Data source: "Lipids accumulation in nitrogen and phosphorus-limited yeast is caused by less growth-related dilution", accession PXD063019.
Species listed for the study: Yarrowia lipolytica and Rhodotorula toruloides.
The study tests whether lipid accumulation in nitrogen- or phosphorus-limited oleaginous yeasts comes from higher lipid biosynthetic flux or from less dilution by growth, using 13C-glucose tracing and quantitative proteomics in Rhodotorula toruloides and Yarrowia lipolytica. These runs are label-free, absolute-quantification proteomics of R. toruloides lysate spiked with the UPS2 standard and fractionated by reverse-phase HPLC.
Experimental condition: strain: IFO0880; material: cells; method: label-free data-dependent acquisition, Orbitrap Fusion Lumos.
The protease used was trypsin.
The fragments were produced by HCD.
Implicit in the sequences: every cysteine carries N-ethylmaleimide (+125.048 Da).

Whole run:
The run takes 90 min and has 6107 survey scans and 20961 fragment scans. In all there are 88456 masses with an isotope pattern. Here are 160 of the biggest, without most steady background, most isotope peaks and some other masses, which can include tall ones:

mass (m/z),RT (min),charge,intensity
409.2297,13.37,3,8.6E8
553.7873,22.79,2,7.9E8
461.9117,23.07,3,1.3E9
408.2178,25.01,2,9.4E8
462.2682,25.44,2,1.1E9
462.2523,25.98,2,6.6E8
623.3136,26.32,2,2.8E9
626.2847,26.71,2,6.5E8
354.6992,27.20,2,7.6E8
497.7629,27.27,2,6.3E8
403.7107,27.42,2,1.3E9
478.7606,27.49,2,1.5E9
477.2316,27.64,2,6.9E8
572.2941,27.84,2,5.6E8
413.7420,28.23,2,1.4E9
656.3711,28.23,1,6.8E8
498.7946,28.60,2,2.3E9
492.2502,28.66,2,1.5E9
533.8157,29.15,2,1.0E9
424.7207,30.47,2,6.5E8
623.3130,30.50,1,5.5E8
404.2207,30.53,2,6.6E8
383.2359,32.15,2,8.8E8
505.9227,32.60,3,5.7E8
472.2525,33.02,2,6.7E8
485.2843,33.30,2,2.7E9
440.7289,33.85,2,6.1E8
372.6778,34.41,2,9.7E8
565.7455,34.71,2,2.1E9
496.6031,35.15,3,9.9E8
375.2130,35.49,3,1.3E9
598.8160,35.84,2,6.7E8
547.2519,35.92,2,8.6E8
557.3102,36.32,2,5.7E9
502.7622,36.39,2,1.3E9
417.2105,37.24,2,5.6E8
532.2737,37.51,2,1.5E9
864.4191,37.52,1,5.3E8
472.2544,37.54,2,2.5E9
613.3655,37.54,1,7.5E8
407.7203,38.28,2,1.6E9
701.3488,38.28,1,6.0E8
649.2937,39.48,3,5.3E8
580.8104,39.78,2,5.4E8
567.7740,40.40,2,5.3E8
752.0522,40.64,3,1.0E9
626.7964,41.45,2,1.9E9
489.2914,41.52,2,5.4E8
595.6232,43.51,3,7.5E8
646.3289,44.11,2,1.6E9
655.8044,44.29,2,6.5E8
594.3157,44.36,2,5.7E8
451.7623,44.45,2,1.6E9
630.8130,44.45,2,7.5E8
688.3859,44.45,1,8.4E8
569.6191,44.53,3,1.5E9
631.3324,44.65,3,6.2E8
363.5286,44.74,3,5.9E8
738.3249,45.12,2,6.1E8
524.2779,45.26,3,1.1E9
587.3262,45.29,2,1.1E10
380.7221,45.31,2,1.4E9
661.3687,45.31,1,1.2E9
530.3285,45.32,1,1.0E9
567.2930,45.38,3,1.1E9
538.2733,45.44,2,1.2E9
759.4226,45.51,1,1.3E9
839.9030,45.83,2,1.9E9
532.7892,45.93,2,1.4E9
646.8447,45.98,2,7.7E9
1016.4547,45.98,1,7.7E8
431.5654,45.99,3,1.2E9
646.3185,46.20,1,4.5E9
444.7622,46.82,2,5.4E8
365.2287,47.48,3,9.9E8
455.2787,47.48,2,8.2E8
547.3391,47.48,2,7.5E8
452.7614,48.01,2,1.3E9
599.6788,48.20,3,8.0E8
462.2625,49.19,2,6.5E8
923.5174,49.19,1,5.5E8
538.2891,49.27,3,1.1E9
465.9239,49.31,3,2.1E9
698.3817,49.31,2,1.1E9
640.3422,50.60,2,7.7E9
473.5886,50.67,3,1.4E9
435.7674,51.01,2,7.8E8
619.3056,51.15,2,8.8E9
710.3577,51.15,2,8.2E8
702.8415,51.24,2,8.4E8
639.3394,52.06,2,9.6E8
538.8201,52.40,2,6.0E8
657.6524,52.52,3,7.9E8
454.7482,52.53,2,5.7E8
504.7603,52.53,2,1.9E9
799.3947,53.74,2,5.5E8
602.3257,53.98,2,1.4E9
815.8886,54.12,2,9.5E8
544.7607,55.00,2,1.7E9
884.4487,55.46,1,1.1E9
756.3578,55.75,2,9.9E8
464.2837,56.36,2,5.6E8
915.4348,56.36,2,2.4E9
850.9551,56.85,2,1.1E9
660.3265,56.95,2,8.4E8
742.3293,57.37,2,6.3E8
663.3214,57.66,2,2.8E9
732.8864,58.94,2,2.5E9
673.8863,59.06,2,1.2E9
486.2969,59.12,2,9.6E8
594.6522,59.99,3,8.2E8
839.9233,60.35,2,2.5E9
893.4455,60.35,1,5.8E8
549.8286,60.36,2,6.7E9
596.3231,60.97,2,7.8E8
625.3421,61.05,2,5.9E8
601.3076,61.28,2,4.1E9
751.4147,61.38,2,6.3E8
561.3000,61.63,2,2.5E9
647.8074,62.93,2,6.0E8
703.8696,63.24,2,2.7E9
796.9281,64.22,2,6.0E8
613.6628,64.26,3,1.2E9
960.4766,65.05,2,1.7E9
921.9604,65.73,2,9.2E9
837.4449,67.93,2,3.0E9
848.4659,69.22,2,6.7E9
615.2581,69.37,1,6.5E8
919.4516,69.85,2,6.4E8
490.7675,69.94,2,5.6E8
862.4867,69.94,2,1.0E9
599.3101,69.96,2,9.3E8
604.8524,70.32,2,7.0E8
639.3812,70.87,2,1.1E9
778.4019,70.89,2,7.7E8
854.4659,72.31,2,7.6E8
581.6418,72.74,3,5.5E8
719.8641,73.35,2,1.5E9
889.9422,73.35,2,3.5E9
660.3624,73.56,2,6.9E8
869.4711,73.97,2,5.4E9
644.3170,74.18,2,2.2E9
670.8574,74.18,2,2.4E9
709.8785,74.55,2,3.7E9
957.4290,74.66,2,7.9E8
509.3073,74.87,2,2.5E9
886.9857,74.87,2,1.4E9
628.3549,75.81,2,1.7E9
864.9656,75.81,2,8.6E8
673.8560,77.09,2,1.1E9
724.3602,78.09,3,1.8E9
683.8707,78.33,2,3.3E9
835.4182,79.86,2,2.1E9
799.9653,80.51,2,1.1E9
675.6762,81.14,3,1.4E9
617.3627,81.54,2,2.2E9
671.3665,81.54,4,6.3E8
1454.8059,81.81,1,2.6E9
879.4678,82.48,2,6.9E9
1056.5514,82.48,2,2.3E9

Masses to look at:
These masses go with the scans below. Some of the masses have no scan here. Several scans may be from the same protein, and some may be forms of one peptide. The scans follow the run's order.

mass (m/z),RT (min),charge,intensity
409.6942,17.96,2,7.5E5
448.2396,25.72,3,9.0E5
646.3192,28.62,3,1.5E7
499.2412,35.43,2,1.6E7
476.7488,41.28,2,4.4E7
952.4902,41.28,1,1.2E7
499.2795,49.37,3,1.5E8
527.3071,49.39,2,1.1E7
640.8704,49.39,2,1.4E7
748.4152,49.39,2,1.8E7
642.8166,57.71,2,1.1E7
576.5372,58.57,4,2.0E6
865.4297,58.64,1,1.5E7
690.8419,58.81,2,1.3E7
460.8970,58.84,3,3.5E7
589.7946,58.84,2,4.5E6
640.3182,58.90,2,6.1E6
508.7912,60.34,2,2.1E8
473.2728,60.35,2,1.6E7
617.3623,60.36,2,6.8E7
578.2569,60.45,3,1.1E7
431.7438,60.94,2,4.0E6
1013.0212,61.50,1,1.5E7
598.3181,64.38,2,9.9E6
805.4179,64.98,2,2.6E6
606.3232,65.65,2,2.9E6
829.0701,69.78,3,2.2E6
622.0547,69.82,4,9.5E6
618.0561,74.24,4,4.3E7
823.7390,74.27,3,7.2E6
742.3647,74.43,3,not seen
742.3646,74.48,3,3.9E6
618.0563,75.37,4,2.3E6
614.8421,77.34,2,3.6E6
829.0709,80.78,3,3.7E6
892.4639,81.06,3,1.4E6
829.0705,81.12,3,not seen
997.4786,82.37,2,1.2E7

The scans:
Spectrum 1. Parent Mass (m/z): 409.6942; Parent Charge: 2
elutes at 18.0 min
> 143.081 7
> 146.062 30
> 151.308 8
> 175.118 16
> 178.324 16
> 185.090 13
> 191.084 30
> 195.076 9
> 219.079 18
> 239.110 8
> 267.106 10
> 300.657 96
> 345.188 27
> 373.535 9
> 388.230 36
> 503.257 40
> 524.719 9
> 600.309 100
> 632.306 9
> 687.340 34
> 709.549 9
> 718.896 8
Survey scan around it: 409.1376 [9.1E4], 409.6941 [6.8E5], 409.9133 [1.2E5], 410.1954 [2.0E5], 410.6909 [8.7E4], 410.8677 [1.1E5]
Likeliest peptide: MSPDVNR (99%)
From: RHTO0S07e05644g1_1 (RHTO0S_07e05644g, A0A061B7Q9)
Explained peaks: y1 (175.118), y3 (388.230), y4 (503.257), y5 (600.309), y5++ (300.657), y6 (687.340), b2 (219.079), a2 (191.084), SP internal (185.090)

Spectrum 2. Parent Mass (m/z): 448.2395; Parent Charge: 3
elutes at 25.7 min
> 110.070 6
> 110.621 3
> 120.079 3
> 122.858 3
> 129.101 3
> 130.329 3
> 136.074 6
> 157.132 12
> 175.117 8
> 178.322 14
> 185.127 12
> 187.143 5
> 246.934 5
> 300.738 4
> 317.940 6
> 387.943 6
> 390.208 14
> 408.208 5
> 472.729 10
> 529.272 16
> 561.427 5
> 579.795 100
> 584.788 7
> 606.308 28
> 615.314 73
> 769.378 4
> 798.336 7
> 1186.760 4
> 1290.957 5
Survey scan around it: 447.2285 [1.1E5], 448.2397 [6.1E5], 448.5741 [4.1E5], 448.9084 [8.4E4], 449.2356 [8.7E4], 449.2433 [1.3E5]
Likeliest peptide: IATLERPGDQSR (99%)
From: RNA polymerase I specific transcription initiation factor Rrn7 (AAT19DRAFT_9954, A0A2T0A1F7)
Explained peaks: y1 (175.117), y3 (390.208), y7++ (408.208), y8++ (472.729), y9++ (529.272), y10++ (579.795), y11++ (615.314), b2 (185.127), y11-H2O++ (606.308), a2 (157.132)

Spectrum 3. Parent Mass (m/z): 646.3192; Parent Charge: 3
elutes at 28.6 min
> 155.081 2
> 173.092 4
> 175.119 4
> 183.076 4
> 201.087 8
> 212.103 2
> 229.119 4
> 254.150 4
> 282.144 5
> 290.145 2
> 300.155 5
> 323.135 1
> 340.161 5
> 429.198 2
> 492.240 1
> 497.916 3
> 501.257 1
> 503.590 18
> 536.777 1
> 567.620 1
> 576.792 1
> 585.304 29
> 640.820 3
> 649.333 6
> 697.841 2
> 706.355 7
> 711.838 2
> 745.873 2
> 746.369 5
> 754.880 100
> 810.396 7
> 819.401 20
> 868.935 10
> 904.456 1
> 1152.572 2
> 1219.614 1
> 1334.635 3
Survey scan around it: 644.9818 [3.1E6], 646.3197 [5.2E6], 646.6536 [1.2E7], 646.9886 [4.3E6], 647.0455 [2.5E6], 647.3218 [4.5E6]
Likeliest peptide: EAVEPNQPANAQLREDR (99%)
From: Actin-related protein Arp4p (FGENESH: predicted gene_12.197, A0A0K3CSL1)
Explained peaks: y1 (175.119), y2 (290.145), y8++ (501.257), y9++ (536.777), y10++ (585.304), y11++ (649.333), y12++ (706.355), y13++ (754.880), y14++ (819.401), y15++ (868.935), y16++ (904.456), b2 (201.087), b3 (300.155), b4 (429.198), y10-NH3 (1152.572), y10-NH3++ (576.792), y11-NH3++ (640.820), y12-NH3++ (697.841), y13-H2O++ (745.873), y13-NH3++ (746.369), y14-H2O++ (810.396), b2-H2O (183.076), b3-H2O (282.144), a2 (173.092), PN internal (212.103), VE internal (229.119), PNQ internal (340.161)

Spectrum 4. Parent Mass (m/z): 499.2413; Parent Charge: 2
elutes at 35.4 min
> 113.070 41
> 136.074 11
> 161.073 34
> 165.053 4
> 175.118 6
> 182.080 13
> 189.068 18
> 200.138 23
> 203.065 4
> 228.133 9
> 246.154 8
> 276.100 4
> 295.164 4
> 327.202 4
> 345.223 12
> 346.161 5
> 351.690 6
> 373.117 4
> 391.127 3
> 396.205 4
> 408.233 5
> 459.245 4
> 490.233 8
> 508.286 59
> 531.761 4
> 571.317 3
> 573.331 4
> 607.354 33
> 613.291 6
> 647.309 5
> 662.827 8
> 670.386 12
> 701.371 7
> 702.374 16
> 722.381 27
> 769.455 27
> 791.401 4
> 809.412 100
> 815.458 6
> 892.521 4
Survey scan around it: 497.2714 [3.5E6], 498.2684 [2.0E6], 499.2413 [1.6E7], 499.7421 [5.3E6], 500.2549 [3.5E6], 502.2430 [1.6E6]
Likeliest peptide: GMSDVYVAR (99%)
From: Phox-like domain-containing protein (Rt10032_c10g4071, A0A511KKS6)
Explained peaks: y1 (175.118), y2 (246.154), y3 (345.223), y4 (508.286), y5 (607.354), y6 (722.381), y7 (809.412), b2 (189.068), b3 (276.100), b4 (391.127), y7-H2O (791.401), y7-H2O++ (396.205), b4-H2O (373.117), a2 (161.073), prec-H2O++ (490.233), SD internal (203.065), imm Y (136.074)

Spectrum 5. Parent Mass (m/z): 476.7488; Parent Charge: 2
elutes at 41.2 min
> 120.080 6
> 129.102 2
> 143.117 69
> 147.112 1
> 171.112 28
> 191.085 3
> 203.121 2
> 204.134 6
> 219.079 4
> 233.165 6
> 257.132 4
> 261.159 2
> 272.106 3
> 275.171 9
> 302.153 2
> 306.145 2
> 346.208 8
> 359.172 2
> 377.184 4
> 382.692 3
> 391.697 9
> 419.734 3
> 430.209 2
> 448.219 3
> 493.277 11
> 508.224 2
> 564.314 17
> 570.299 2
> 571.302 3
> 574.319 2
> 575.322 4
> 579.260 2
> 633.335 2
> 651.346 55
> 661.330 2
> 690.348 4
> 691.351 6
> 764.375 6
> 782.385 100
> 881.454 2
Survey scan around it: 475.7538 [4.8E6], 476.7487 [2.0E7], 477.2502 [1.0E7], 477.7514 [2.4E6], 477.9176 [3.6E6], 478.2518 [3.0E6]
Likeliest peptide: AVMSAFAAGK (99%)
From: Actin-related protein Arp4p (FGENESH: predicted gene_12.197, A0A0K3CSL1)
Explained peaks: y1 (147.112), y2 (204.134), y3 (275.171), y4 (346.208), y5 (493.277), y6 (564.314), y7 (651.346), y8 (782.385), y8++ (391.697), y9 (881.454), b2 (171.112), b3 (302.153), y1-H2O (129.102), y7-H2O (633.335), y8-H2O (764.375), y8-H2O++ (382.692), a2 (143.117), MS-CO internal (191.085), MS internal (219.079), SAF internal (306.145), SAFA internal (377.184), imm F (120.080)

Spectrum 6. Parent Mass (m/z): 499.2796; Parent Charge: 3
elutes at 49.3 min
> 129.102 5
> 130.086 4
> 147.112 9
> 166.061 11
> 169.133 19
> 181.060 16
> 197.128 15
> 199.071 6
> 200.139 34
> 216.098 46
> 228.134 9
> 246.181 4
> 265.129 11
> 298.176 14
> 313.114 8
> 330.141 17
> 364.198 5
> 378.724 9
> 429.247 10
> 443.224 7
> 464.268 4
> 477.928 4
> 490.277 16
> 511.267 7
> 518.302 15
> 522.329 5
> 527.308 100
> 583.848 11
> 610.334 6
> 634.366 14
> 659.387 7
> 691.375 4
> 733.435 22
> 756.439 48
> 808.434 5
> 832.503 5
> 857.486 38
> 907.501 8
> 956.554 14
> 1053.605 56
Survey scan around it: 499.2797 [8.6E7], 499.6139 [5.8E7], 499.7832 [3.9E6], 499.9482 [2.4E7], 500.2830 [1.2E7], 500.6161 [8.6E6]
Likeliest peptide: SQNLPVTPHYLVK (99%)
From: Actin-related protein Arp4p (FGENESH: predicted gene_12.197, A0A0K3CSL1)
Explained peaks: y1 (147.112), y2 (246.181), y4 (522.329), y5 (659.387), y6 (756.439), y6++ (378.724), y7 (857.486), y7++ (429.247), y8 (956.554), y9 (1053.605), y9++ (527.308), y10++ (583.848), b2 (216.098), b3 (330.141), b4 (443.224), y1-H2O (129.102), y1-NH3 (130.086), y9-H2O++ (518.302), b2-NH3 (199.071), b3-NH3 (313.114), PV-CO internal (169.133), PV internal (197.128), NL-CO internal (200.139), NL internal (228.134), PVT internal (298.176), PHYL internal (511.267), PHYLV internal (610.334)

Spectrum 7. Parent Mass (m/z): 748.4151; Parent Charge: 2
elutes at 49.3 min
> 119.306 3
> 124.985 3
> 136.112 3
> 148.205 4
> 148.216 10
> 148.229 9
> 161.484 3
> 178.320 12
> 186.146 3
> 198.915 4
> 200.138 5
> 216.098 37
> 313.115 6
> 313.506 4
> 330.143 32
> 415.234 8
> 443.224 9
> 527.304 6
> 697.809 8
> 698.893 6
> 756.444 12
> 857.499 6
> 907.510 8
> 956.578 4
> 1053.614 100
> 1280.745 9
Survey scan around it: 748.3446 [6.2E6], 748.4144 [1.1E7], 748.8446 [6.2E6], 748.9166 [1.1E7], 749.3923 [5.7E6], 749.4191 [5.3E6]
The same neutral mass as scan 6, at another charge and at about the same time. Shared peaks include that scan's b2, b3, b4, y6, y7, y9 and y9++.
Likeliest peptide: SQNLPVTPHYLVK (90%)
From: Actin-related protein Arp4p (FGENESH: predicted gene_12.197, A0A0K3CSL1)
Explained peaks: y6 (756.444), y7 (857.499), y8 (956.578), y9 (1053.614), y9++ (527.304), y11 (1280.745), b2 (216.098), b3 (330.143), b4 (443.224), b3-NH3 (313.115), a4 (415.234)

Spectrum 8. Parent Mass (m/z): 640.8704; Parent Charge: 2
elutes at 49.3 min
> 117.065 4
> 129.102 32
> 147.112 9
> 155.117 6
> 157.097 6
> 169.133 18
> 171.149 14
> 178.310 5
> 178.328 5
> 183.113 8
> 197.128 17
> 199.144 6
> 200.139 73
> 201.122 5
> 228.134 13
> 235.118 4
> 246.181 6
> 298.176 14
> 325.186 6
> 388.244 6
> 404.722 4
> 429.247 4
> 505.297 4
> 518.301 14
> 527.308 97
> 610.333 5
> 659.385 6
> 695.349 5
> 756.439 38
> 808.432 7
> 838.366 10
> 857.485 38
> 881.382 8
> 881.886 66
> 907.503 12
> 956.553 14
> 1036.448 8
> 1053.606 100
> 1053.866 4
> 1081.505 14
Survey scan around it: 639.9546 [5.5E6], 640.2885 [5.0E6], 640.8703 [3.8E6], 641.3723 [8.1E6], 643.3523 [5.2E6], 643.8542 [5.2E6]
Against scan 7, the neutral mass is about 215.09 Da lighter. The two peak together, so the shorter may have broken off the longer in the ion source. Shared peaks include that scan's y6, y7, y9 and y9++. Moved by the same mass: that scan's b4 to 228.134 (b2 here).
Likeliest peptide: NLPVTPHYLVK (99%)
From: Actin-related protein Arp4p (FGENESH: predicted gene_12.197, A0A0K3CSL1)
Explained peaks: y1 (147.112), y2 (246.181), y5 (659.385), y6 (756.439), y7 (857.485), y7++ (429.247), y8 (956.553), y9 (1053.606), y9++ (527.308), b2 (228.134), b3 (325.186), y1-H2O (129.102), y4-NH3 (505.297), y9-H2O++ (518.301), a2 (200.139), PV-CO internal (169.133), VT-H2O internal (183.113), PV internal (197.128), VT internal (201.122), PH internal (235.118), PVT internal (298.176), PHYLV internal (610.333), PVTPHY internal (695.349)

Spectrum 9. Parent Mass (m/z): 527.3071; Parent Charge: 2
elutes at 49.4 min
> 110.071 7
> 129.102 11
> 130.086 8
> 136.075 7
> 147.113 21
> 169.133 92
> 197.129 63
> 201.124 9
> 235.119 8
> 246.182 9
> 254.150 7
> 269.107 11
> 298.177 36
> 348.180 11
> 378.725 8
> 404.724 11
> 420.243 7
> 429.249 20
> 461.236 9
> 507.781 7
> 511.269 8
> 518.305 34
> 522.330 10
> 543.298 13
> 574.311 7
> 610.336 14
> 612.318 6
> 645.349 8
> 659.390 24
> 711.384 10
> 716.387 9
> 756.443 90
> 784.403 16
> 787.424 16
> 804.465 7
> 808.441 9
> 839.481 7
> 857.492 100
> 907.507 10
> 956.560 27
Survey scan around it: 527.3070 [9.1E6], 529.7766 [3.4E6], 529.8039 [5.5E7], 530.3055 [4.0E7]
Relative to scan 8, this peptide measures about 227.13 Da lighter. The two peak together, so the shorter may have broken off the longer in the ion source. The peaks in common include scan 8's y1, y2, y5, y6, y7, y7++ and y8.
Likeliest peptide: PVTPHYLVK (99%)
From: Actin-related protein Arp4p (FGENESH: predicted gene_12.197, A0A0K3CSL1)
Explained peaks: y1 (147.113), y2 (246.182), y4 (522.330), y5 (659.390), y6 (756.443), y6++ (378.725), y7 (857.492), y7++ (429.249), y8 (956.560), b2 (197.129), b3 (298.177), b6++ (348.180), b7 (808.441), b7++ (404.724), b8 (907.507), y1-H2O (129.102), y1-NH3 (130.086), y7-H2O (839.481), y7-H2O++ (420.243), a2 (169.133), prec-H2O++ (518.305), VT internal (201.124), PH internal (235.119), PHYL internal (511.269), PHYLV internal (610.336), imm H (110.071), imm Y (136.075)

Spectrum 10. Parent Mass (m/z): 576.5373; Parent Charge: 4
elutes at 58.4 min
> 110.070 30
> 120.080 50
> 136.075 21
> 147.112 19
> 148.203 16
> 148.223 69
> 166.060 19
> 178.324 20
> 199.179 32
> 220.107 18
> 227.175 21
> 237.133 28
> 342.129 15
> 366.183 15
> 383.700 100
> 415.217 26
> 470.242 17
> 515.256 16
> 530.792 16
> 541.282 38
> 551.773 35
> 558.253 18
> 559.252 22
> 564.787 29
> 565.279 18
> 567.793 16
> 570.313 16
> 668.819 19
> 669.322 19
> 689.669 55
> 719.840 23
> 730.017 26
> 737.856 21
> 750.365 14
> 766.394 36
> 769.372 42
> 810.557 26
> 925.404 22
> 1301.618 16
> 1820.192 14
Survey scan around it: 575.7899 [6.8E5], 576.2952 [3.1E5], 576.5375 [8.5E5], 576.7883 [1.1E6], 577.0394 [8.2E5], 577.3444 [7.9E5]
Likeliest peptide: VHADGLVHAEVFFDPQAHTGR (90%)
From: Adenine deaminase (FGENESH: predicted gene_9.407, A0A0K3CL68)
Explained peaks: y4 (470.242), y5 (541.282), y7 (766.394), y7++ (383.700), y13++ (737.856), y19+++ (689.669), y20++++ (551.773), b2 (237.133), b8++ (415.217), b10++ (515.256), b11++ (564.787), b14++ (769.372), imm H (110.070), imm F (120.080)

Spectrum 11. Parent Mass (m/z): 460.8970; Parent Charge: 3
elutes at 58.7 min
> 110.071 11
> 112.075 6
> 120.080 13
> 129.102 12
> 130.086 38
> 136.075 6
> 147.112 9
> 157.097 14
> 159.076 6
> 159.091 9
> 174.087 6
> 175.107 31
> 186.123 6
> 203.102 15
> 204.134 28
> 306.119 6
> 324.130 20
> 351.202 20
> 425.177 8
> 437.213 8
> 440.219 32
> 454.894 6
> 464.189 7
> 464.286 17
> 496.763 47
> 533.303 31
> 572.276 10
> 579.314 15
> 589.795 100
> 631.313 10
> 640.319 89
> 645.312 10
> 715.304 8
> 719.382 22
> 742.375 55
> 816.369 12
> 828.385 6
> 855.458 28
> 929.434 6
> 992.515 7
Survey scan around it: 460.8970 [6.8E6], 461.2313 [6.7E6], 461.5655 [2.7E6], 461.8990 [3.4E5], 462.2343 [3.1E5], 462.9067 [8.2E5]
Likeliest peptide: TTGEHIYDLFGK (99%)
From: RHTO0S07e05644g1_1 (RHTO0S_07e05644g, A0A061B7Q9)
Explained peaks: y1 (147.112), y2 (204.134), y3 (351.202), y4 (464.286), y5 (579.314), y6 (742.375), y7 (855.458), y8 (992.515), y8++ (496.763), y10++ (589.795), y11++ (640.319), b2 (203.102), y1-H2O (129.102), y1-NH3 (130.086), y2-H2O (186.123), y11-H2O++ (631.313), a2 (175.107), prec-H2O+++ (454.894), TG internal (159.076), GEH-H2O internal (306.119), GEH internal (324.130), TGEH internal (425.177), GEHI internal (437.213), imm H (110.071), imm F (120.080), imm Y (136.075)

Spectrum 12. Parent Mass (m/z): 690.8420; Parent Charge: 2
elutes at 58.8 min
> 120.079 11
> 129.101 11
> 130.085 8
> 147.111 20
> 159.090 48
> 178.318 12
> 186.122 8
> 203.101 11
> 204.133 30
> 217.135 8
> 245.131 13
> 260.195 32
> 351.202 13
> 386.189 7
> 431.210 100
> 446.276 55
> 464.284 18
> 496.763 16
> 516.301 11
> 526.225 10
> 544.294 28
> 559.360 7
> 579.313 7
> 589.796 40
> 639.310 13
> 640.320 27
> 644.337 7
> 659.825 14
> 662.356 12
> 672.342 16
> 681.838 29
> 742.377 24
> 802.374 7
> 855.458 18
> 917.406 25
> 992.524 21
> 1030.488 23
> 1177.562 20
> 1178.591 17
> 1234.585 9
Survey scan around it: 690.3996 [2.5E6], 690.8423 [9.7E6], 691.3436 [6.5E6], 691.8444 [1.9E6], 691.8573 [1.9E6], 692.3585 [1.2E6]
The same neutral mass as scan 11, in a different charge state and at about the same time. Shared peaks include scan 11's y4, y5, y6, y7, y8, y8++, y10++ and y11++.
Likeliest peptide: TTGEHIYDLFGK (99%)
From: RHTO0S07e05644g1_1 (RHTO0S_07e05644g, A0A061B7Q9)
Explained peaks: y1 (147.111), y2 (204.133), y3 (351.202), y4 (464.284), y5 (579.313), y6 (742.377), y7 (855.458), y8 (992.524), y8++ (496.763), y10 (1178.591), y10++ (589.796), y11++ (640.320), b2 (203.101), b5 (526.225), b6 (639.310), b7 (802.374), b8 (917.406), b9 (1030.488), b10 (1177.562), b11 (1234.585), y1-H2O (129.101), y1-NH3 (130.085), y2-H2O (186.122), y4-H2O (446.276), prec-H2O++ (681.838), imm F (120.079)

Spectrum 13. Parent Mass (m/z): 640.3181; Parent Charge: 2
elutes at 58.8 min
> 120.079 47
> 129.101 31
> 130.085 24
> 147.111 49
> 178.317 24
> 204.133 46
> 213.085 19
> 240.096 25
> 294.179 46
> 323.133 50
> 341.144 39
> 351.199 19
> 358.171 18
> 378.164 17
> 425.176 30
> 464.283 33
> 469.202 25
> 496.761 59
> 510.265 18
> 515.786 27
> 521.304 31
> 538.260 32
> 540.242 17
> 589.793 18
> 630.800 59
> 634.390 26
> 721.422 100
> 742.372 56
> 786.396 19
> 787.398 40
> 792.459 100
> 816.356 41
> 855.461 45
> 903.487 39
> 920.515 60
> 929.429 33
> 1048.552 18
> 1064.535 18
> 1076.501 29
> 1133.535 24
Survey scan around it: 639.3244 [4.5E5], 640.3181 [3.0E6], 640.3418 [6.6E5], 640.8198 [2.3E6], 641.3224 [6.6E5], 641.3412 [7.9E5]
Relative to scan 11, the neutral mass is about 101.05 Da lighter. The peaks in common include that scan's y1, y2, y3, y4, y6, y7, y8++ and y10++.
Likeliest peptide: TGEHIYDLFGK (99%)
From: RHTO0S07e05644g1_1 (RHTO0S_07e05644g, A0A061B7Q9)
Explained peaks: y1 (147.111), y2 (204.133), y3 (351.199), y4 (464.283), y6 (742.372), y7 (855.461), y8++ (496.761), y10++ (589.793), b4 (425.176), b5 (538.260), b7 (816.356), b8 (929.429), b9 (1076.501), b10 (1133.535), y1-H2O (129.101), y1-NH3 (130.085), a5 (510.265), imm F (120.079)

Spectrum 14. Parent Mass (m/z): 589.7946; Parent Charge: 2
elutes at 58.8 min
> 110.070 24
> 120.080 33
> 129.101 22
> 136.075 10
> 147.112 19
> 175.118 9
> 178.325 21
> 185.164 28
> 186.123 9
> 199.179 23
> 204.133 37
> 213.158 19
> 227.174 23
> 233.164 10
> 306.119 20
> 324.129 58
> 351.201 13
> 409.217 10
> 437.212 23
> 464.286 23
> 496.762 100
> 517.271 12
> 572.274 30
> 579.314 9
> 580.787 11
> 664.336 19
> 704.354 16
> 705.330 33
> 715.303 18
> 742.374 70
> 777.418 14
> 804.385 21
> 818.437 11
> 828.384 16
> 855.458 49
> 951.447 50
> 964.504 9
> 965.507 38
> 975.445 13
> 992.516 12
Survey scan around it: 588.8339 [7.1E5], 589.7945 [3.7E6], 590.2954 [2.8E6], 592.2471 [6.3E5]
Against scan 13, the neutral mass is about 101.05 Da lighter. Shared peaks include that scan's y1, y2, y3, y4, y6, y7 and y8++. Moved by the same mass: scan 13's b4 to 324.129 (b3 here), b5 to 437.212 (b4 here), b7 to 715.303 (b6 here), b8 to 828.384 (b7 here), b9 to 975.445 (b8 here).
Likeliest peptide: GEHIYDLFGK (99%)
From: RHTO0S07e05644g1_1 (RHTO0S_07e05644g, A0A061B7Q9)
Explained peaks: y1 (147.112), y2 (204.133), y3 (351.201), y4 (464.286), y5 (579.314), y6 (742.374), y7 (855.458), y8 (992.516), y8++ (496.762), b3 (324.129), b4 (437.212), b6 (715.303), b7 (828.384), b8 (975.445), y1-H2O (129.101), y2-H2O (186.123), b3-H2O (306.119), a4 (409.217), prec-H2O++ (580.787), imm H (110.070), imm F (120.080), imm Y (136.075)

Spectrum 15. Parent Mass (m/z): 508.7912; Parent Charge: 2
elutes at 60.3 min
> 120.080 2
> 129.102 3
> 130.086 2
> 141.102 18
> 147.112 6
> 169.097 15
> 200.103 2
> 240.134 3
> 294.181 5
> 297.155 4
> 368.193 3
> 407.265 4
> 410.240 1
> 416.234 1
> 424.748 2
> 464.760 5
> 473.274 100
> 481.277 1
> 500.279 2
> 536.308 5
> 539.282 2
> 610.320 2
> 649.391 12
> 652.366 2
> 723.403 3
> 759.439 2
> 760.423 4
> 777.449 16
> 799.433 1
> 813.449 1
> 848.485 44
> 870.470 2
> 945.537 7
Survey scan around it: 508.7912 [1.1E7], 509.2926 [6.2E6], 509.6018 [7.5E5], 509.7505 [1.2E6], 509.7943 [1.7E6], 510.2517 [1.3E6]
Likeliest peptide: APAQLELFK (99%)
From: Protein PET100 (AAT19DRAFT_15643, A0A2T0A839)
Explained peaks: y1 (147.112), y2 (294.181), y3 (407.265), y4 (536.308), y5 (649.391), y6 (777.449), y7 (848.485), y7++ (424.748), y8 (945.537), y8++ (473.274), b2 (169.097), b3 (240.134), b4 (368.193), b5 (481.277), b6 (610.320), b7 (723.403), b8 (870.470), y1-H2O (129.102), y1-NH3 (130.086), y6-H2O (759.439), y6-NH3 (760.423), y7-NH3++ (416.234), y8-NH3++ (464.760), a2 (141.102), prec-NH3++ (500.279), AQ internal (200.103), PAQ internal (297.155), PAQL internal (410.240), PAQLE internal (539.282), PAQLEL internal (652.366), imm F (120.080)

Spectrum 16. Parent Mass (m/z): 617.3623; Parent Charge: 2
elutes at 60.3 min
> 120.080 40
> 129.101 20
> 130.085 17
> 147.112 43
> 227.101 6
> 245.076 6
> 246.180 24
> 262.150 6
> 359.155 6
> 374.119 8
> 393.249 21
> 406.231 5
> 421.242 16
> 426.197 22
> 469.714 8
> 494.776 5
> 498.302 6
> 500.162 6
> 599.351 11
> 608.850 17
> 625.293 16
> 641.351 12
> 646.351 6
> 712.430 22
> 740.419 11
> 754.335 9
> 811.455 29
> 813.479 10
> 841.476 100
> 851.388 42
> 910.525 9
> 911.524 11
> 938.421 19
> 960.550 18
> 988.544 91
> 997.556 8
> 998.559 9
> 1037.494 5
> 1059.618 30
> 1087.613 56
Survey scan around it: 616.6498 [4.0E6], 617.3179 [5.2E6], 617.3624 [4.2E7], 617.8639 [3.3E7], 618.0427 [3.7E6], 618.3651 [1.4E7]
Likeliest peptide: RELVTLEFVK (99%)
From: Phox-like domain-containing protein (Rt10032_c10g4071, A0A511KKS6)
Explained peaks: y1 (147.112), y2 (246.180), y3 (393.249), b4 (498.302), b5 (599.351), b6 (712.430), b7 (841.476), b7++ (421.242), b8 (988.544), b8++ (494.776), b9 (1087.613), y1-H2O (129.101), y1-NH3 (130.085), a7 (813.479), a8 (960.550), a9 (1059.618), prec-NH3++ (608.850), imm F (120.080)

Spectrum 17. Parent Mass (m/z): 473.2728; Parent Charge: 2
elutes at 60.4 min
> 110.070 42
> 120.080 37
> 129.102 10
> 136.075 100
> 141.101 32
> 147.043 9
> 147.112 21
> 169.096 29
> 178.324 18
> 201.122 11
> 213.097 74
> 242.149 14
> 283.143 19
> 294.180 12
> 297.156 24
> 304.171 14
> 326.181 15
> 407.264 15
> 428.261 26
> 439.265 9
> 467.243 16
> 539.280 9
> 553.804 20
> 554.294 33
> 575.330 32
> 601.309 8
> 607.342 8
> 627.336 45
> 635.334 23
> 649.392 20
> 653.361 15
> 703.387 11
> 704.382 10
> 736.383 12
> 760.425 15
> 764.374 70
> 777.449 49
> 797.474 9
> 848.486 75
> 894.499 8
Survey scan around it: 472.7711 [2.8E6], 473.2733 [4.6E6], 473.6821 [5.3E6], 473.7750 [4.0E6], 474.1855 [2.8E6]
Relative to scan 15, the neutral mass is about 71.04 Da lighter. The two peak together, so the shorter may have broken off the longer in the ion source. The peaks in common include scan 15's y1, y2, y3, y5, y6 and y7. Moved by the same mass: that scan's b3 to 169.096 (b2 here), b4 to 297.156 (b3 here), b6 to 539.280 (b5 here).
Likeliest peptide: PAQLELFK (99%)
From: Protein PET100 (AAT19DRAFT_15643, A0A2T0A839)
Explained peaks: y1 (147.112), y2 (294.180), y3 (407.264), y5 (649.392), y6 (777.449), y7 (848.486), b2 (169.096), b3 (297.156), b5 (539.280), y1-H2O (129.102), y6-NH3 (760.425), b6-NH3 (635.334), a2 (141.101), imm F (120.080)

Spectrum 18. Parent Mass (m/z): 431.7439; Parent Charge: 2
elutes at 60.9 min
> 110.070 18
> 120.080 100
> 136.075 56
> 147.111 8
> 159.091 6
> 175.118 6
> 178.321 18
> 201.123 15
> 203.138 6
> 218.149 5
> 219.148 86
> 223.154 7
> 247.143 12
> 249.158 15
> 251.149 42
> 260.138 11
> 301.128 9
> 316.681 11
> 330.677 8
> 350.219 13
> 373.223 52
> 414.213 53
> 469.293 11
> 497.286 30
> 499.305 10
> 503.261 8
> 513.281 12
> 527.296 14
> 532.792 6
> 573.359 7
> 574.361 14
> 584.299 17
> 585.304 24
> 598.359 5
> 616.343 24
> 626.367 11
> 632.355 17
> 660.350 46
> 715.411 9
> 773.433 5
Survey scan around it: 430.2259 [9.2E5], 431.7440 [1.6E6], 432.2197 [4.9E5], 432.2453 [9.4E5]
Likeliest peptide: FVLHYIA (99%)
From: Phosphomannomutase (FGENESH: predicted gene_1.781, A0A0K3C8W8)
Explained peaks: y2 (203.138), y4 (503.261), y5 (616.343), y6 (715.411), b2 (247.143), b4 (497.286), b5 (660.350), b5++ (330.677), b6 (773.433), a2 (219.148), a4 (469.293), a5 (632.355), LH-CO internal (223.154), LH internal (251.149), HY internal (301.128), VLH internal (350.219), LHY internal (414.213), VLHY internal (513.281), LHYI internal (527.296), imm H (110.070), imm F (120.080), imm Y (136.075)

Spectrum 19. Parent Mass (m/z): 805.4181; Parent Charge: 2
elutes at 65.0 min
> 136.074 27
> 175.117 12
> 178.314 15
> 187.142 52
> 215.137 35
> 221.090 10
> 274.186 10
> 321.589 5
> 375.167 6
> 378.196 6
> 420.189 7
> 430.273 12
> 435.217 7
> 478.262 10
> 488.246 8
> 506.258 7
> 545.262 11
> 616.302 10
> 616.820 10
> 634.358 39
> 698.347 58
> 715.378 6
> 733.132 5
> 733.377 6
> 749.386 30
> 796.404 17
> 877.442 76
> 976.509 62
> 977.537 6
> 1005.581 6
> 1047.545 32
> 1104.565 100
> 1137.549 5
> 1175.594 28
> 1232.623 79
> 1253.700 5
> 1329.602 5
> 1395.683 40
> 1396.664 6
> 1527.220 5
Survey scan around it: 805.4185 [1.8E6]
Likeliest peptide: TLYGAGAVQDGFGVVR (99%)
From: Adenine deaminase (FGENESH: predicted gene_9.407, A0A0K3CL68)
Explained peaks: y1 (175.117), y2 (274.186), y4 (430.273), y6 (634.358), y7 (749.386), y8 (877.442), y9 (976.509), y10 (1047.545), y11 (1104.565), y12 (1175.594), y13 (1232.623), y13++ (616.820), y14 (1395.683), y14++ (698.347), b2 (215.137), b3 (378.196), b4 (435.217), b5 (506.258), b8 (733.377), b5-H2O (488.246), b6-H2O (545.262), b7-H2O (616.302), a2 (187.142), a5 (478.262), prec-H2O++ (796.404), YG internal (221.090), imm Y (136.074)

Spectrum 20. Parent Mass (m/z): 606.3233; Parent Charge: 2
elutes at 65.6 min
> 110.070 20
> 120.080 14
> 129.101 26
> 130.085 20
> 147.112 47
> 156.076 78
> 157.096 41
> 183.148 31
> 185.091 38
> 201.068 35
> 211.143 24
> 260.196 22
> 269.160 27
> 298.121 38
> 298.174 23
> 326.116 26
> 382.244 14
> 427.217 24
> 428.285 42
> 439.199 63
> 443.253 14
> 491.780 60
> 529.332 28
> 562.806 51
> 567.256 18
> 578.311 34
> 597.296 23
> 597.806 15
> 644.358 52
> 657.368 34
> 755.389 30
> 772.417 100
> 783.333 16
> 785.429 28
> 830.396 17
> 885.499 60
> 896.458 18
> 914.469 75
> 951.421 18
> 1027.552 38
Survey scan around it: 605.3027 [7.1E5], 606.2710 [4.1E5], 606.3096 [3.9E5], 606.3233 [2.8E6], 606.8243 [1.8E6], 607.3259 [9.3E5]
Likeliest peptide: SPIEQFQIIH (99%)
From: AP-2 complex subunit alpha (FGENESH: predicted gene_8.380, A0A0K3CG15)
Explained peaks: y1 (156.076), y2 (269.160), y3 (382.244), y5 (657.368), y6 (785.429), y7 (914.469), y8 (1027.552), y9++ (562.806), b2 (185.091), b3 (298.174), b4 (427.217), b7 (830.396), y7-H2O (896.458), a2 (157.096), prec-NH3++ (597.806), PI-CO internal (183.148), PI internal (211.143), imm H (110.070), imm F (120.080)

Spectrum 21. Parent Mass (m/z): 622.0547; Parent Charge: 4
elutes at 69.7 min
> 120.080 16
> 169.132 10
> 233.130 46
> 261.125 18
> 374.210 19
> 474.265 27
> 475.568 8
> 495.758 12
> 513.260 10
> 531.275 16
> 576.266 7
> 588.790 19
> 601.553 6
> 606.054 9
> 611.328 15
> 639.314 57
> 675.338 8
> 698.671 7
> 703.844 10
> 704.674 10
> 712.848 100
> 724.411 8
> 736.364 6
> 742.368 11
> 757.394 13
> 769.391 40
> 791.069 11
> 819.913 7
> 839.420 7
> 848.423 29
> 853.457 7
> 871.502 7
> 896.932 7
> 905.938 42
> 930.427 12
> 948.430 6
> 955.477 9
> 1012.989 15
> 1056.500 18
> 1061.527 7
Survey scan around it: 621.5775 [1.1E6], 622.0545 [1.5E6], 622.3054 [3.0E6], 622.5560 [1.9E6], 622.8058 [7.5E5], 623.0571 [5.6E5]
Likeliest peptide: M[Oxidation]ILSDVDGTLFTDAHELHPTTR (99%)
From: RHTO0S13e02256g1_1 (RHTO0S_13e02256g, A0A061BA56)
Explained peaks: y4 (474.265), y5 (611.328), y6 (724.411), y7 (853.457), y8++ (495.758), y9++ (531.275), y10++ (588.790), y11++ (639.314), y12++ (712.848), y12+++ (475.568), y13++ (769.391), y13+++ (513.260), y14++ (819.913), y15++ (848.423), y16++ (905.938), y17++ (955.477), y18++ (1012.989), y19++ (1056.500), y19+++ (704.674), y20+++ (742.368), b2 (261.125), b3 (374.210), b5 (576.266), b6 (675.338), b9 (948.430), b10 (1061.527), y12-H2O++ (703.844), y15-H2O++ (839.420), y16-H2O++ (896.932), b9-H2O (930.427), a2 (233.130), prec-CH4SO++++ (606.054), imm F (120.080)

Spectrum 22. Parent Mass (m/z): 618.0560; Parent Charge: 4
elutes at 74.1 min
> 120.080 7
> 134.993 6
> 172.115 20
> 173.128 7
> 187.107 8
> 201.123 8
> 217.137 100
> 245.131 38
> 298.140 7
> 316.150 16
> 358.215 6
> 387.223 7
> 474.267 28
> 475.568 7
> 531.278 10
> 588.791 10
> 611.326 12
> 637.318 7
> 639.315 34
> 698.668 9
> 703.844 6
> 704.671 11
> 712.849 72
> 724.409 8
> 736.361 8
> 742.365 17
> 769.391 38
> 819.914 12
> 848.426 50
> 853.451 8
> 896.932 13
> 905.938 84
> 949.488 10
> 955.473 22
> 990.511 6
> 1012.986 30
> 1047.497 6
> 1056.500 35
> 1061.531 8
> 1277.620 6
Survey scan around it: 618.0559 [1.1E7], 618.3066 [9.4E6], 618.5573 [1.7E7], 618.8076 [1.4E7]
Relative to scan 21, this peptide measures about 15.99 Da lighter. Shared peaks include scan 21's y14++, y15++, y16++, y17++, y18++, y19++, y19+++ and y20+++. Shifted by that mass: that scan's b2 to 245.131, b3 to 358.215.
Likeliest peptide: MILSDVDGTLFTDAHELHPTTR (99%)
From: RHTO0S13e02256g1_1 (RHTO0S_13e02256g, A0A061BA56)
Explained peaks: y4 (474.267), y5 (611.326), y6 (724.409), y7 (853.451), y8 (990.511), y9++ (531.278), y10++ (588.791), y11 (1277.620), y11++ (639.315), y12++ (712.849), y12+++ (475.568), y13++ (769.391), y14++ (819.914), y15++ (848.426), y16++ (905.938), y17++ (955.473), y17+++ (637.318), y18++ (1012.986), y19++ (1056.500), y19+++ (704.671), y20+++ (742.365), b2 (245.131), b3 (358.215), y12-H2O++ (703.844), y16-H2O++ (896.932), y19-H2O++ (1047.497), a2 (217.137), LS-CO internal (173.128), LS internal (201.123), LSD-H2O internal (298.140), LSD internal (316.150), imm F (120.080)

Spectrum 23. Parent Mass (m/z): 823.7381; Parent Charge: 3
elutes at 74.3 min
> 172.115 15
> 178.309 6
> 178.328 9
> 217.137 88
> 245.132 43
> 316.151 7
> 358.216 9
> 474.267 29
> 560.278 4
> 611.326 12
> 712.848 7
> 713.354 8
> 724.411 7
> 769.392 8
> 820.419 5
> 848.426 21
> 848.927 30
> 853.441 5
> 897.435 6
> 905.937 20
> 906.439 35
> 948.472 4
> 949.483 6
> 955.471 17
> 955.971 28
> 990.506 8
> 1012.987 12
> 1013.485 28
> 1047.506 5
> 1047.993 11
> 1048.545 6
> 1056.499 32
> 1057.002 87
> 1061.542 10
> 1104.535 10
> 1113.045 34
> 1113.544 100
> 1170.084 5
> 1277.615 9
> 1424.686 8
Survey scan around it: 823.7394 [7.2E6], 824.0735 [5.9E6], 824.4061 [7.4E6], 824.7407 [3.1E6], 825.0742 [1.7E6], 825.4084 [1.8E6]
Same neutral mass as scan 22, in a different charge state and at about the same time. The peaks in common include scan 22's y11, y12++, y13++, y15++, y16++, y17++, y18++ and y19++.
Likeliest peptide: MILSDVDGTLFTDAHELHPTTR (99%)
From: RHTO0S13e02256g1_1 (RHTO0S_13e02256g, A0A061BA56)
Explained peaks: y4 (474.267), y5 (611.326), y6 (724.411), y7 (853.441), y8 (990.506), y9 (1061.542), y11 (1277.615), y12 (1424.686), y12++ (712.848), y13++ (769.392), y15++ (848.426), y16++ (905.937), y17++ (955.471), y18++ (1012.987), y19++ (1056.499), y20++ (1113.045), b2 (245.132), b3 (358.216), b5 (560.278), y16-NH3++ (897.435), y19-H2O++ (1047.506), y19-NH3++ (1047.993), y20-NH3++ (1104.535), a2 (217.137), LSD internal (316.151), y12++ iso1 (713.354), y15++ iso1 (848.927), y16++ iso1 (906.439), y17++ iso1 (955.971)

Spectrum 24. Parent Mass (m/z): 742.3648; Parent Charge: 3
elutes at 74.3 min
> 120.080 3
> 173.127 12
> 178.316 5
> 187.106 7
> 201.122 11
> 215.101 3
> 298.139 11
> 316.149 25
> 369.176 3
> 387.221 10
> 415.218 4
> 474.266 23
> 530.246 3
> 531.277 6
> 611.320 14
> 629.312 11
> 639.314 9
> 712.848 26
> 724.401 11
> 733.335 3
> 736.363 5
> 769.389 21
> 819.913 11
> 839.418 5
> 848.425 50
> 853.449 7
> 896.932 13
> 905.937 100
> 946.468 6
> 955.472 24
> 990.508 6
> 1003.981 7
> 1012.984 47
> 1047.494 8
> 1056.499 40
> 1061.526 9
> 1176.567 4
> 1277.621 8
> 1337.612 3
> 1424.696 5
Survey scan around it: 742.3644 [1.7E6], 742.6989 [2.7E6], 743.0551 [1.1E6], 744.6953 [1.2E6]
Against scan 23, this peptide measures about 244.12 Da lighter. The peaks in common include that scan's y12, y12++, y13++, y15++, y16++, y17++, y18++ and y19++.
Likeliest peptide: LSDVDGTLFTDAHELHPTTR (99%)
From: RHTO0S13e02256g1_1 (RHTO0S_13e02256g, A0A061BA56)
Explained peaks: y4 (474.266), y5 (611.320), y6 (724.401), y7 (853.449), y8 (990.508), y9++ (531.277), y10 (1176.567), y11 (1277.621), y11++ (639.314), y12 (1424.696), y12++ (712.848), y13++ (769.389), y14++ (819.913), y15++ (848.425), y16++ (905.937), y17++ (955.472), y18++ (1012.984), y19++ (1056.499), b2 (201.122), b3 (316.149), b4 (415.218), b5 (530.246), y15-H2O++ (839.418), y16-H2O++ (896.932), y17-H2O++ (946.468), y18-H2O++ (1003.981), y19-H2O++ (1047.494), b3-H2O (298.139), a2 (173.127), a4 (387.221), prec-H2O+++ (736.363), DV-CO internal (187.106), DV internal (215.101), imm F (120.080)

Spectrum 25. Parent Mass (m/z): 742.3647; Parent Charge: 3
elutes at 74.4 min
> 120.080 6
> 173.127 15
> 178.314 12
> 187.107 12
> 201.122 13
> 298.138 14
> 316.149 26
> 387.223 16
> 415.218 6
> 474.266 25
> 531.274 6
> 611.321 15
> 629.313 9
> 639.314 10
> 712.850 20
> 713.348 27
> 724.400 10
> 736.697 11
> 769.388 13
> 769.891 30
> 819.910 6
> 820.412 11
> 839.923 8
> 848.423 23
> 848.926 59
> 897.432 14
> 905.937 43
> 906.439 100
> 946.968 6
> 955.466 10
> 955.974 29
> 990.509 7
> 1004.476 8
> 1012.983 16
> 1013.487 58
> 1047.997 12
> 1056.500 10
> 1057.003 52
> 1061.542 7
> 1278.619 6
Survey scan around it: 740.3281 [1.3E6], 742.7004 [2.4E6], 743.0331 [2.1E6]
The same precursor as scan 24 and at about the same time. Shared peaks include scan 24's y12++, y13++, y14++, y15++, y16++, y17++, y18++ and y19++.
Likeliest peptide: LSDVDGTLFTDAHELHPTTR (99%)
From: RHTO0S13e02256g1_1 (RHTO0S_13e02256g, A0A061BA56)
Explained peaks: y4 (474.266), y5 (611.321), y6 (724.400), y8 (990.509), y9 (1061.542), y9++ (531.274), y11++ (639.314), y12++ (712.850), y13++ (769.388), y14++ (819.910), y15++ (848.423), y16++ (905.937), y17++ (955.466), y18++ (1012.983), y19++ (1056.500), b2 (201.122), b3 (316.149), b4 (415.218), y16-NH3++ (897.432), y17-NH3++ (946.968), y18-NH3++ (1004.476), y19-NH3++ (1047.997), b3-H2O (298.138), a2 (173.127), a4 (387.223), imm F (120.080), y12++ iso1 (713.348), y14++ iso1 (820.412)

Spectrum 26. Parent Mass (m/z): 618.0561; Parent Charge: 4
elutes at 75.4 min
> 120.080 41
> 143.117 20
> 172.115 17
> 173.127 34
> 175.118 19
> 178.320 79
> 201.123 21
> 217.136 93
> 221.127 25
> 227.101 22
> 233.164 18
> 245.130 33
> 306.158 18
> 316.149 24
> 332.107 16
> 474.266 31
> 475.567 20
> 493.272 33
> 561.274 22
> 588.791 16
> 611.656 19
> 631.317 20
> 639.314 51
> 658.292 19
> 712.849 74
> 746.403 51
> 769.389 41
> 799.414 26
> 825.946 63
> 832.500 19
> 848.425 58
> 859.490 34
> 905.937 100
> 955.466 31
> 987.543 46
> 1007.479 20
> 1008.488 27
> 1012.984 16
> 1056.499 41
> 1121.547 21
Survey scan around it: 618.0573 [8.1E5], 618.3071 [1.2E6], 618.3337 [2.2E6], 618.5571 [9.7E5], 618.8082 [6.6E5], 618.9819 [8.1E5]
Same precursor as scan 22. Recurring here: scan 22's y12++, y12+++, y13++, y15++, y16++, y17++, y18++ and y19++.
Likeliest peptide: MILSDVDGTLFTDAHELHPTTR (99%)
From: RHTO0S13e02256g1_1 (RHTO0S_13e02256g, A0A061BA56)
Explained peaks: y1 (175.118), y4 (474.266), y10++ (588.791), y11++ (639.314), y12++ (712.849), y12+++ (475.567), y13++ (769.389), y15++ (848.425), y16++ (905.937), y17++ (955.466), y18++ (1012.984), y19++ (1056.499), b2 (245.130), a2 (217.136), LS-CO internal (173.127), LS internal (201.123), LSD internal (316.149), imm F (120.080)

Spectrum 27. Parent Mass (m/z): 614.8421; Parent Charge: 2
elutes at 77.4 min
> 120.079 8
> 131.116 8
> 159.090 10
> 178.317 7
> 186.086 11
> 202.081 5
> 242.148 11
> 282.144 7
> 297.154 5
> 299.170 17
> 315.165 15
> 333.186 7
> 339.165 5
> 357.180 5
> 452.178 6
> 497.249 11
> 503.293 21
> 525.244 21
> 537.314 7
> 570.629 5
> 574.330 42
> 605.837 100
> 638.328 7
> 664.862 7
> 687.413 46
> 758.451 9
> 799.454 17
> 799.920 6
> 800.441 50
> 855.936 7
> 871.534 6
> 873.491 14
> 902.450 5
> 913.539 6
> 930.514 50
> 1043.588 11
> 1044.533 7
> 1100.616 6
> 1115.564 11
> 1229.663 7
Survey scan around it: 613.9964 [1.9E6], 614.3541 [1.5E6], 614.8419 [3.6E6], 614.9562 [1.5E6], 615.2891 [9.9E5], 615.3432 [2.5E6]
Likeliest peptide: QGIGWLAGLASR (99%)
From: Adenine deaminase (FGENESH: predicted gene_9.407, A0A0K3CL68)
Explained peaks: y3 (333.186), y5 (503.293), y6 (574.330), y7 (687.413), y8 (873.491), y9 (930.514), y10 (1043.588), y11 (1100.616), b2 (186.086), b3 (299.170), b3-NH3 (282.144), b4-NH3 (339.165), b5-NH3 (525.244), b6-NH3 (638.328), prec-H2O++ (605.837), LAG internal (242.148), imm W (159.090)

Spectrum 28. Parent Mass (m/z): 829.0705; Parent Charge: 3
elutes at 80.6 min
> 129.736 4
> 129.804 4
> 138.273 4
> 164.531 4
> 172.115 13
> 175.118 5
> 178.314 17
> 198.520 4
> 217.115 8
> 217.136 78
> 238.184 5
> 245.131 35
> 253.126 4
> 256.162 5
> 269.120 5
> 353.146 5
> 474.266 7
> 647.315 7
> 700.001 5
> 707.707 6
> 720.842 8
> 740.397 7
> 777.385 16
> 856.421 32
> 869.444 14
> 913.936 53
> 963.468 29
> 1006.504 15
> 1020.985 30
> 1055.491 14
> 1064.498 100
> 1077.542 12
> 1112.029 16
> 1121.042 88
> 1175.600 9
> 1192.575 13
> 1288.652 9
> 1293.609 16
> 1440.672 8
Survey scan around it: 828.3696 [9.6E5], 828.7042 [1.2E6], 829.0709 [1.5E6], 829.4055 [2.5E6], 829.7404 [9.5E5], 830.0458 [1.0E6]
Compared with scan 26, the neutral mass is about 15.99 Da heavier. Shared peaks include that scan's b2, y1 and y4. Shifted by that mass, divided by the ion's charge: that scan's y11++ to 647.315, y12++ to 720.842, y13++ to 777.385, y15++ to 856.421, y16++ to 913.936.
Likeliest peptide: MILSDVDGTLFTDAHELH[Oxidation]PTTR (70%)
From: RHTO0S13e02256g1_1 (RHTO0S_13e02256g, A0A061BA56), if the peptide is right
Explained peaks: y1 (175.118), y4 (474.266), y6 (740.397), y7 (869.444), y8 (1006.504), y9 (1077.542), y11 (1293.609), y11++ (647.315), y12 (1440.672), y12++ (720.842), y13++ (777.385), y15++ (856.421), y16++ (913.936), y17++ (963.468), y18++ (1020.985), y19++ (1064.498), y20++ (1121.042), b2 (245.131), b11 (1192.575), y19-H2O++ (1055.491), y20-H2O++ (1112.029), a2 (217.136)

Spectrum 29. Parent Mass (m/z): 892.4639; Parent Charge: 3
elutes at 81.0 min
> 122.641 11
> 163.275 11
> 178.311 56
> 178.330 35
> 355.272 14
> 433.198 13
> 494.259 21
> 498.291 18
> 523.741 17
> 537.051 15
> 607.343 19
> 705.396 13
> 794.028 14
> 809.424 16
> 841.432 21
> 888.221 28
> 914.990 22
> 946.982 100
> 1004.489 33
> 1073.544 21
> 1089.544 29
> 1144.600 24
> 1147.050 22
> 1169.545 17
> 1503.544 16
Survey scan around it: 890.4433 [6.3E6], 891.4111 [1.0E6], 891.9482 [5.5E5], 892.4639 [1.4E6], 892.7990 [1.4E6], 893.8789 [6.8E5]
Likeliest peptide: LGVLDGIDPNPNNIVAAGVLHM[Oxidation]SSAGK (90%)
From: AP-2 complex subunit alpha (FGENESH: predicted gene_8.380, A0A0K3CG15)
Explained peaks: y11 (1073.544), y12 (1144.600), y17++ (841.432), y19++ (946.982), y20++ (1004.489), y22++ (1089.544), y23++ (1147.050), b5 (498.291)

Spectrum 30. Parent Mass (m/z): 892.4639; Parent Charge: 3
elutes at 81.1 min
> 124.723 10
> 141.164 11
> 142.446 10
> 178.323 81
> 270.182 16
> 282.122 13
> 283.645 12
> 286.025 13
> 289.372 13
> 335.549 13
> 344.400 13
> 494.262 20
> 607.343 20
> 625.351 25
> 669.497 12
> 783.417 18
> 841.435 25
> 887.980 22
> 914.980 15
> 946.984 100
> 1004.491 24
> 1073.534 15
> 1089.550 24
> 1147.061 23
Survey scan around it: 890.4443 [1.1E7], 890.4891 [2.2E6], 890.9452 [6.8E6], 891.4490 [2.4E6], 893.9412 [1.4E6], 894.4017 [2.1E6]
The same precursor as scan 29 and at about the same time. Shared peaks include scan 29's y11, y17++, y19++, y20++, y22++ and y23++.
Likeliest peptide: LGVLDGIDPNPNNIVAAGVLHM[Oxidation]SSAGK (90%)
From: AP-2 complex subunit alpha (FGENESH: predicted gene_8.380, A0A0K3CG15)
Explained peaks: y11 (1073.534), y17++ (841.435), y19++ (946.984), y20++ (1004.491), y22++ (1089.550), y23++ (1147.061), b3 (270.182), b8 (783.417), y19-CH4SO++ (914.980)

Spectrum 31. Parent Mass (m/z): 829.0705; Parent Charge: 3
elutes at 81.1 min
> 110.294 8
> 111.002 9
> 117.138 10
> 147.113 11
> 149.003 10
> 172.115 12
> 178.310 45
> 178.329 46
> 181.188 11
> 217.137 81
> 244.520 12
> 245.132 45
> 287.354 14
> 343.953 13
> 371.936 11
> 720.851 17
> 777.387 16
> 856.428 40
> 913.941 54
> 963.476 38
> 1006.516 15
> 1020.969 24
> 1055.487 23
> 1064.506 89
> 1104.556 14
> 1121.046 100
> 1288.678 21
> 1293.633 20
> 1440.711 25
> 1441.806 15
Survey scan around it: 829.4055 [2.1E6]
Likeliest peptide: MILSDVDGTLFTDAH[Oxidation]ELHPTTR (20%); alternatively MILSDVDGTLFTDAHELH[Oxidation]PTTR (15%)
Positional isomers that this scan does not fully resolve.
From: RHTO0S13e02256g1_1 (RHTO0S_13e02256g, A0A061BA56), if the peptide is right
Explained peaks (best match): y8 (1006.516), y12 (1440.711), y12++ (720.851), y13++ (777.387), y15++ (856.428), y16++ (913.941), y17++ (963.476), y19++ (1064.506), y20++ (1121.046), b2 (245.132), b12 (1293.633), y19-H2O++ (1055.487), a2 (217.137)

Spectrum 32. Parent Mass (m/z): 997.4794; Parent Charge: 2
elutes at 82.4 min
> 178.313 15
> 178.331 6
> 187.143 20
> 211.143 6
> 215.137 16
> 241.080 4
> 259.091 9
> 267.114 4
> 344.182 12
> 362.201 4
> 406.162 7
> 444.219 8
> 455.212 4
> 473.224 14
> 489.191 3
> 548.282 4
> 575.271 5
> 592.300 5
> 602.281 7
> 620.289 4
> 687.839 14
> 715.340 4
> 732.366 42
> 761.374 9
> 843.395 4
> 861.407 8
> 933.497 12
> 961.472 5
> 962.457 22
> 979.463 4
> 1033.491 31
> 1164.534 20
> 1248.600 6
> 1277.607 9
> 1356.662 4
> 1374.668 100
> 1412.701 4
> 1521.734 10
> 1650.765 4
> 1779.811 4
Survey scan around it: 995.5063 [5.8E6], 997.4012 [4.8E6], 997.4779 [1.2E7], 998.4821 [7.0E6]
Likeliest peptide: TLEEFPLMATEPSWNTK (99%)
From: Actin-related protein Arp4p (FGENESH: predicted gene_12.197, A0A0K3CSL1)
Explained peaks: y3 (362.201), y4 (548.282), y6 (732.366), y7 (861.407), y8 (962.457), y9 (1033.491), y10 (1164.534), y11 (1277.607), y12 (1374.668), y12++ (687.839), y13 (1521.734), y13++ (761.374), y14 (1650.765), y15 (1779.811), b2 (215.137), b3 (344.182), b4 (473.224), b5 (620.289), b8 (961.472), y6-NH3 (715.340), y7-H2O (843.395), y12-H2O (1356.662), b4-H2O (455.212), b5-H2O (602.281), a2 (187.143), a5 (592.300), PL internal (211.143), EE-H2O internal (241.080), EE internal (259.091), EEF internal (406.162)

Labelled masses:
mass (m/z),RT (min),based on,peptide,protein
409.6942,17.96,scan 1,MSPDVNR,RHTO0S07e05644g1_1 (A0A061B7Q9)
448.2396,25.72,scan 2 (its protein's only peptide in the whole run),IATLERPGDQSR,RNA polymerase I specific transcription initiation factor Rrn7 (A0A2T0A1F7) (rests on one peptide)
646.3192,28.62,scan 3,EAVEPNQPANAQLREDR,Actin-related protein Arp4p (A0A0K3CSL1)
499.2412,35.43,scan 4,GMSDVYVAR,Phox-like domain-containing protein (A0A511KKS6)
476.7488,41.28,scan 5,AVMSAFAAGK,Actin-related protein Arp4p (A0A0K3CSL1)
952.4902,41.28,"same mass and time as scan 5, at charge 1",AVMSAFAAGK,Actin-related protein Arp4p (A0A0K3CSL1)
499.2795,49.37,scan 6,SQNLPVTPHYLVK,Actin-related protein Arp4p (A0A0K3CSL1)
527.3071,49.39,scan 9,PVTPHYLVK,Actin-related protein Arp4p (A0A0K3CSL1)
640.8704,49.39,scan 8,NLPVTPHYLVK,Actin-related protein Arp4p (A0A0K3CSL1)
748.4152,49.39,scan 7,SQNLPVTPHYLVK,Actin-related protein Arp4p (A0A0K3CSL1)
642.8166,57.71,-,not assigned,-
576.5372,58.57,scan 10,VHADGLVHAEVFFDPQAHTGR,Adenine deaminase (A0A0K3CL68)
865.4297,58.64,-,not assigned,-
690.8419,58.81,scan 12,TTGEHIYDLFGK,RHTO0S07e05644g1_1 (A0A061B7Q9)
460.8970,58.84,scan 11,TTGEHIYDLFGK,RHTO0S07e05644g1_1 (A0A061B7Q9)
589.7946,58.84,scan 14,GEHIYDLFGK,RHTO0S07e05644g1_1 (A0A061B7Q9)
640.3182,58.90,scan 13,TGEHIYDLFGK,RHTO0S07e05644g1_1 (A0A061B7Q9)
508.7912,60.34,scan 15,APAQLELFK,Protein PET100 (A0A2T0A839)
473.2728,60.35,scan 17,PAQLELFK,Protein PET100 (A0A2T0A839)
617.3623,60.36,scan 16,RELVTLEFVK,Phox-like domain-containing protein (A0A511KKS6)
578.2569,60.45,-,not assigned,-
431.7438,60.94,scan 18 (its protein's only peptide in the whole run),FVLHYIA,Phosphomannomutase (A0A0K3C8W8) (rests on one peptide)
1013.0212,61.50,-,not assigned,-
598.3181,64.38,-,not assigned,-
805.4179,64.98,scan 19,TLYGAGAVQDGFGVVR,Adenine deaminase (A0A0K3CL68)
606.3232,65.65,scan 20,SPIEQFQIIH,AP-2 complex subunit alpha (A0A0K3CG15)
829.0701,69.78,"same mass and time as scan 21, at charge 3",M[Oxidation]ILSDVDGTLFTDAHELHPTTR,RHTO0S13e02256g1_1 (A0A061BA56)
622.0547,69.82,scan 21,M[Oxidation]ILSDVDGTLFTDAHELHPTTR,RHTO0S13e02256g1_1 (A0A061BA56)
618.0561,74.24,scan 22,MILSDVDGTLFTDAHELHPTTR,RHTO0S13e02256g1_1 (A0A061BA56)
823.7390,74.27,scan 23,MILSDVDGTLFTDAHELHPTTR,RHTO0S13e02256g1_1 (A0A061BA56)
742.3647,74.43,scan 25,LSDVDGTLFTDAHELHPTTR,RHTO0S13e02256g1_1 (A0A061BA56)
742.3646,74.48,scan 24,LSDVDGTLFTDAHELHPTTR,RHTO0S13e02256g1_1 (A0A061BA56)
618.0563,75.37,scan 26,MILSDVDGTLFTDAHELHPTTR,RHTO0S13e02256g1_1 (A0A061BA56)
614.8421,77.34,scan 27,QGIGWLAGLASR,Adenine deaminase (A0A0K3CL68)
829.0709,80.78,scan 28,MILSDVDGTLFTDAHELH[Oxidation]PTTR (uncertain),"RHTO0S13e02256g1_1 (A0A061BA56), if the peptide is right"
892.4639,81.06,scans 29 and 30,LGVLDGIDPNPNNIVAAGVLHM[Oxidation]SSAGK,AP-2 complex subunit alpha (A0A0K3CG15)
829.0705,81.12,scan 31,MILSDVDGTLFTDAH[Oxidation]ELHPTTR (only a guess),"RHTO0S13e02256g1_1 (A0A061BA56), if the peptide is right"
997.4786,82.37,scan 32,TLEEFPLMATEPSWNTK,Actin-related protein Arp4p (A0A0K3CSL1)

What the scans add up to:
- Scans 1, 11, 12, 13 and 14: 4 peptides of RHTO0S07e05644g1_1 (RHTO0S_07e05644g, A0A061B7Q9). These scans cover residues 101-107 and 118-129 of its 210 residues.
- Scans 3, 5, 6, 7, 8, 9 and 32: 6 peptides of Actin-related protein Arp4p (FGENESH: predicted gene_12.197, A0A0K3CSL1). These scans cover residues 102-118, 143-152, 200-212 and 215-231 of its 948 residues.
- Scans 4 and 16: 2 peptides of Phox-like domain-containing protein (Rt10032_c10g4071, A0A511KKS6). These scans cover residues 82-91 and 301-309 of its 989 residues.
- Scans 10, 19 and 27: 3 peptides of Adenine deaminase (FGENESH: predicted gene_9.407, A0A0K3CL68). These scans cover residues 278-289, 335-350 and 619-639 of its 877 residues.
- Scans 15 and 17: 2 peptides of Protein PET100 (AAT19DRAFT_15643, A0A2T0A839). These scans cover residues 2-10 of its 89 residues.
- Scans 20, 29 and 30: 2 peptides of AP-2 complex subunit alpha (FGENESH: predicted gene_8.380, A0A0K3CG15). These scans cover residues 509-518 and 910-936 of its 978 residues.
- Scans 21, 22, 23, 24, 25 and 26: 2 peptides of RHTO0S13e02256g1_1 (RHTO0S_13e02256g, A0A061BA56). These scans cover residues 61-82 of its 368 residues. Scans 28 and 31 may belong here too.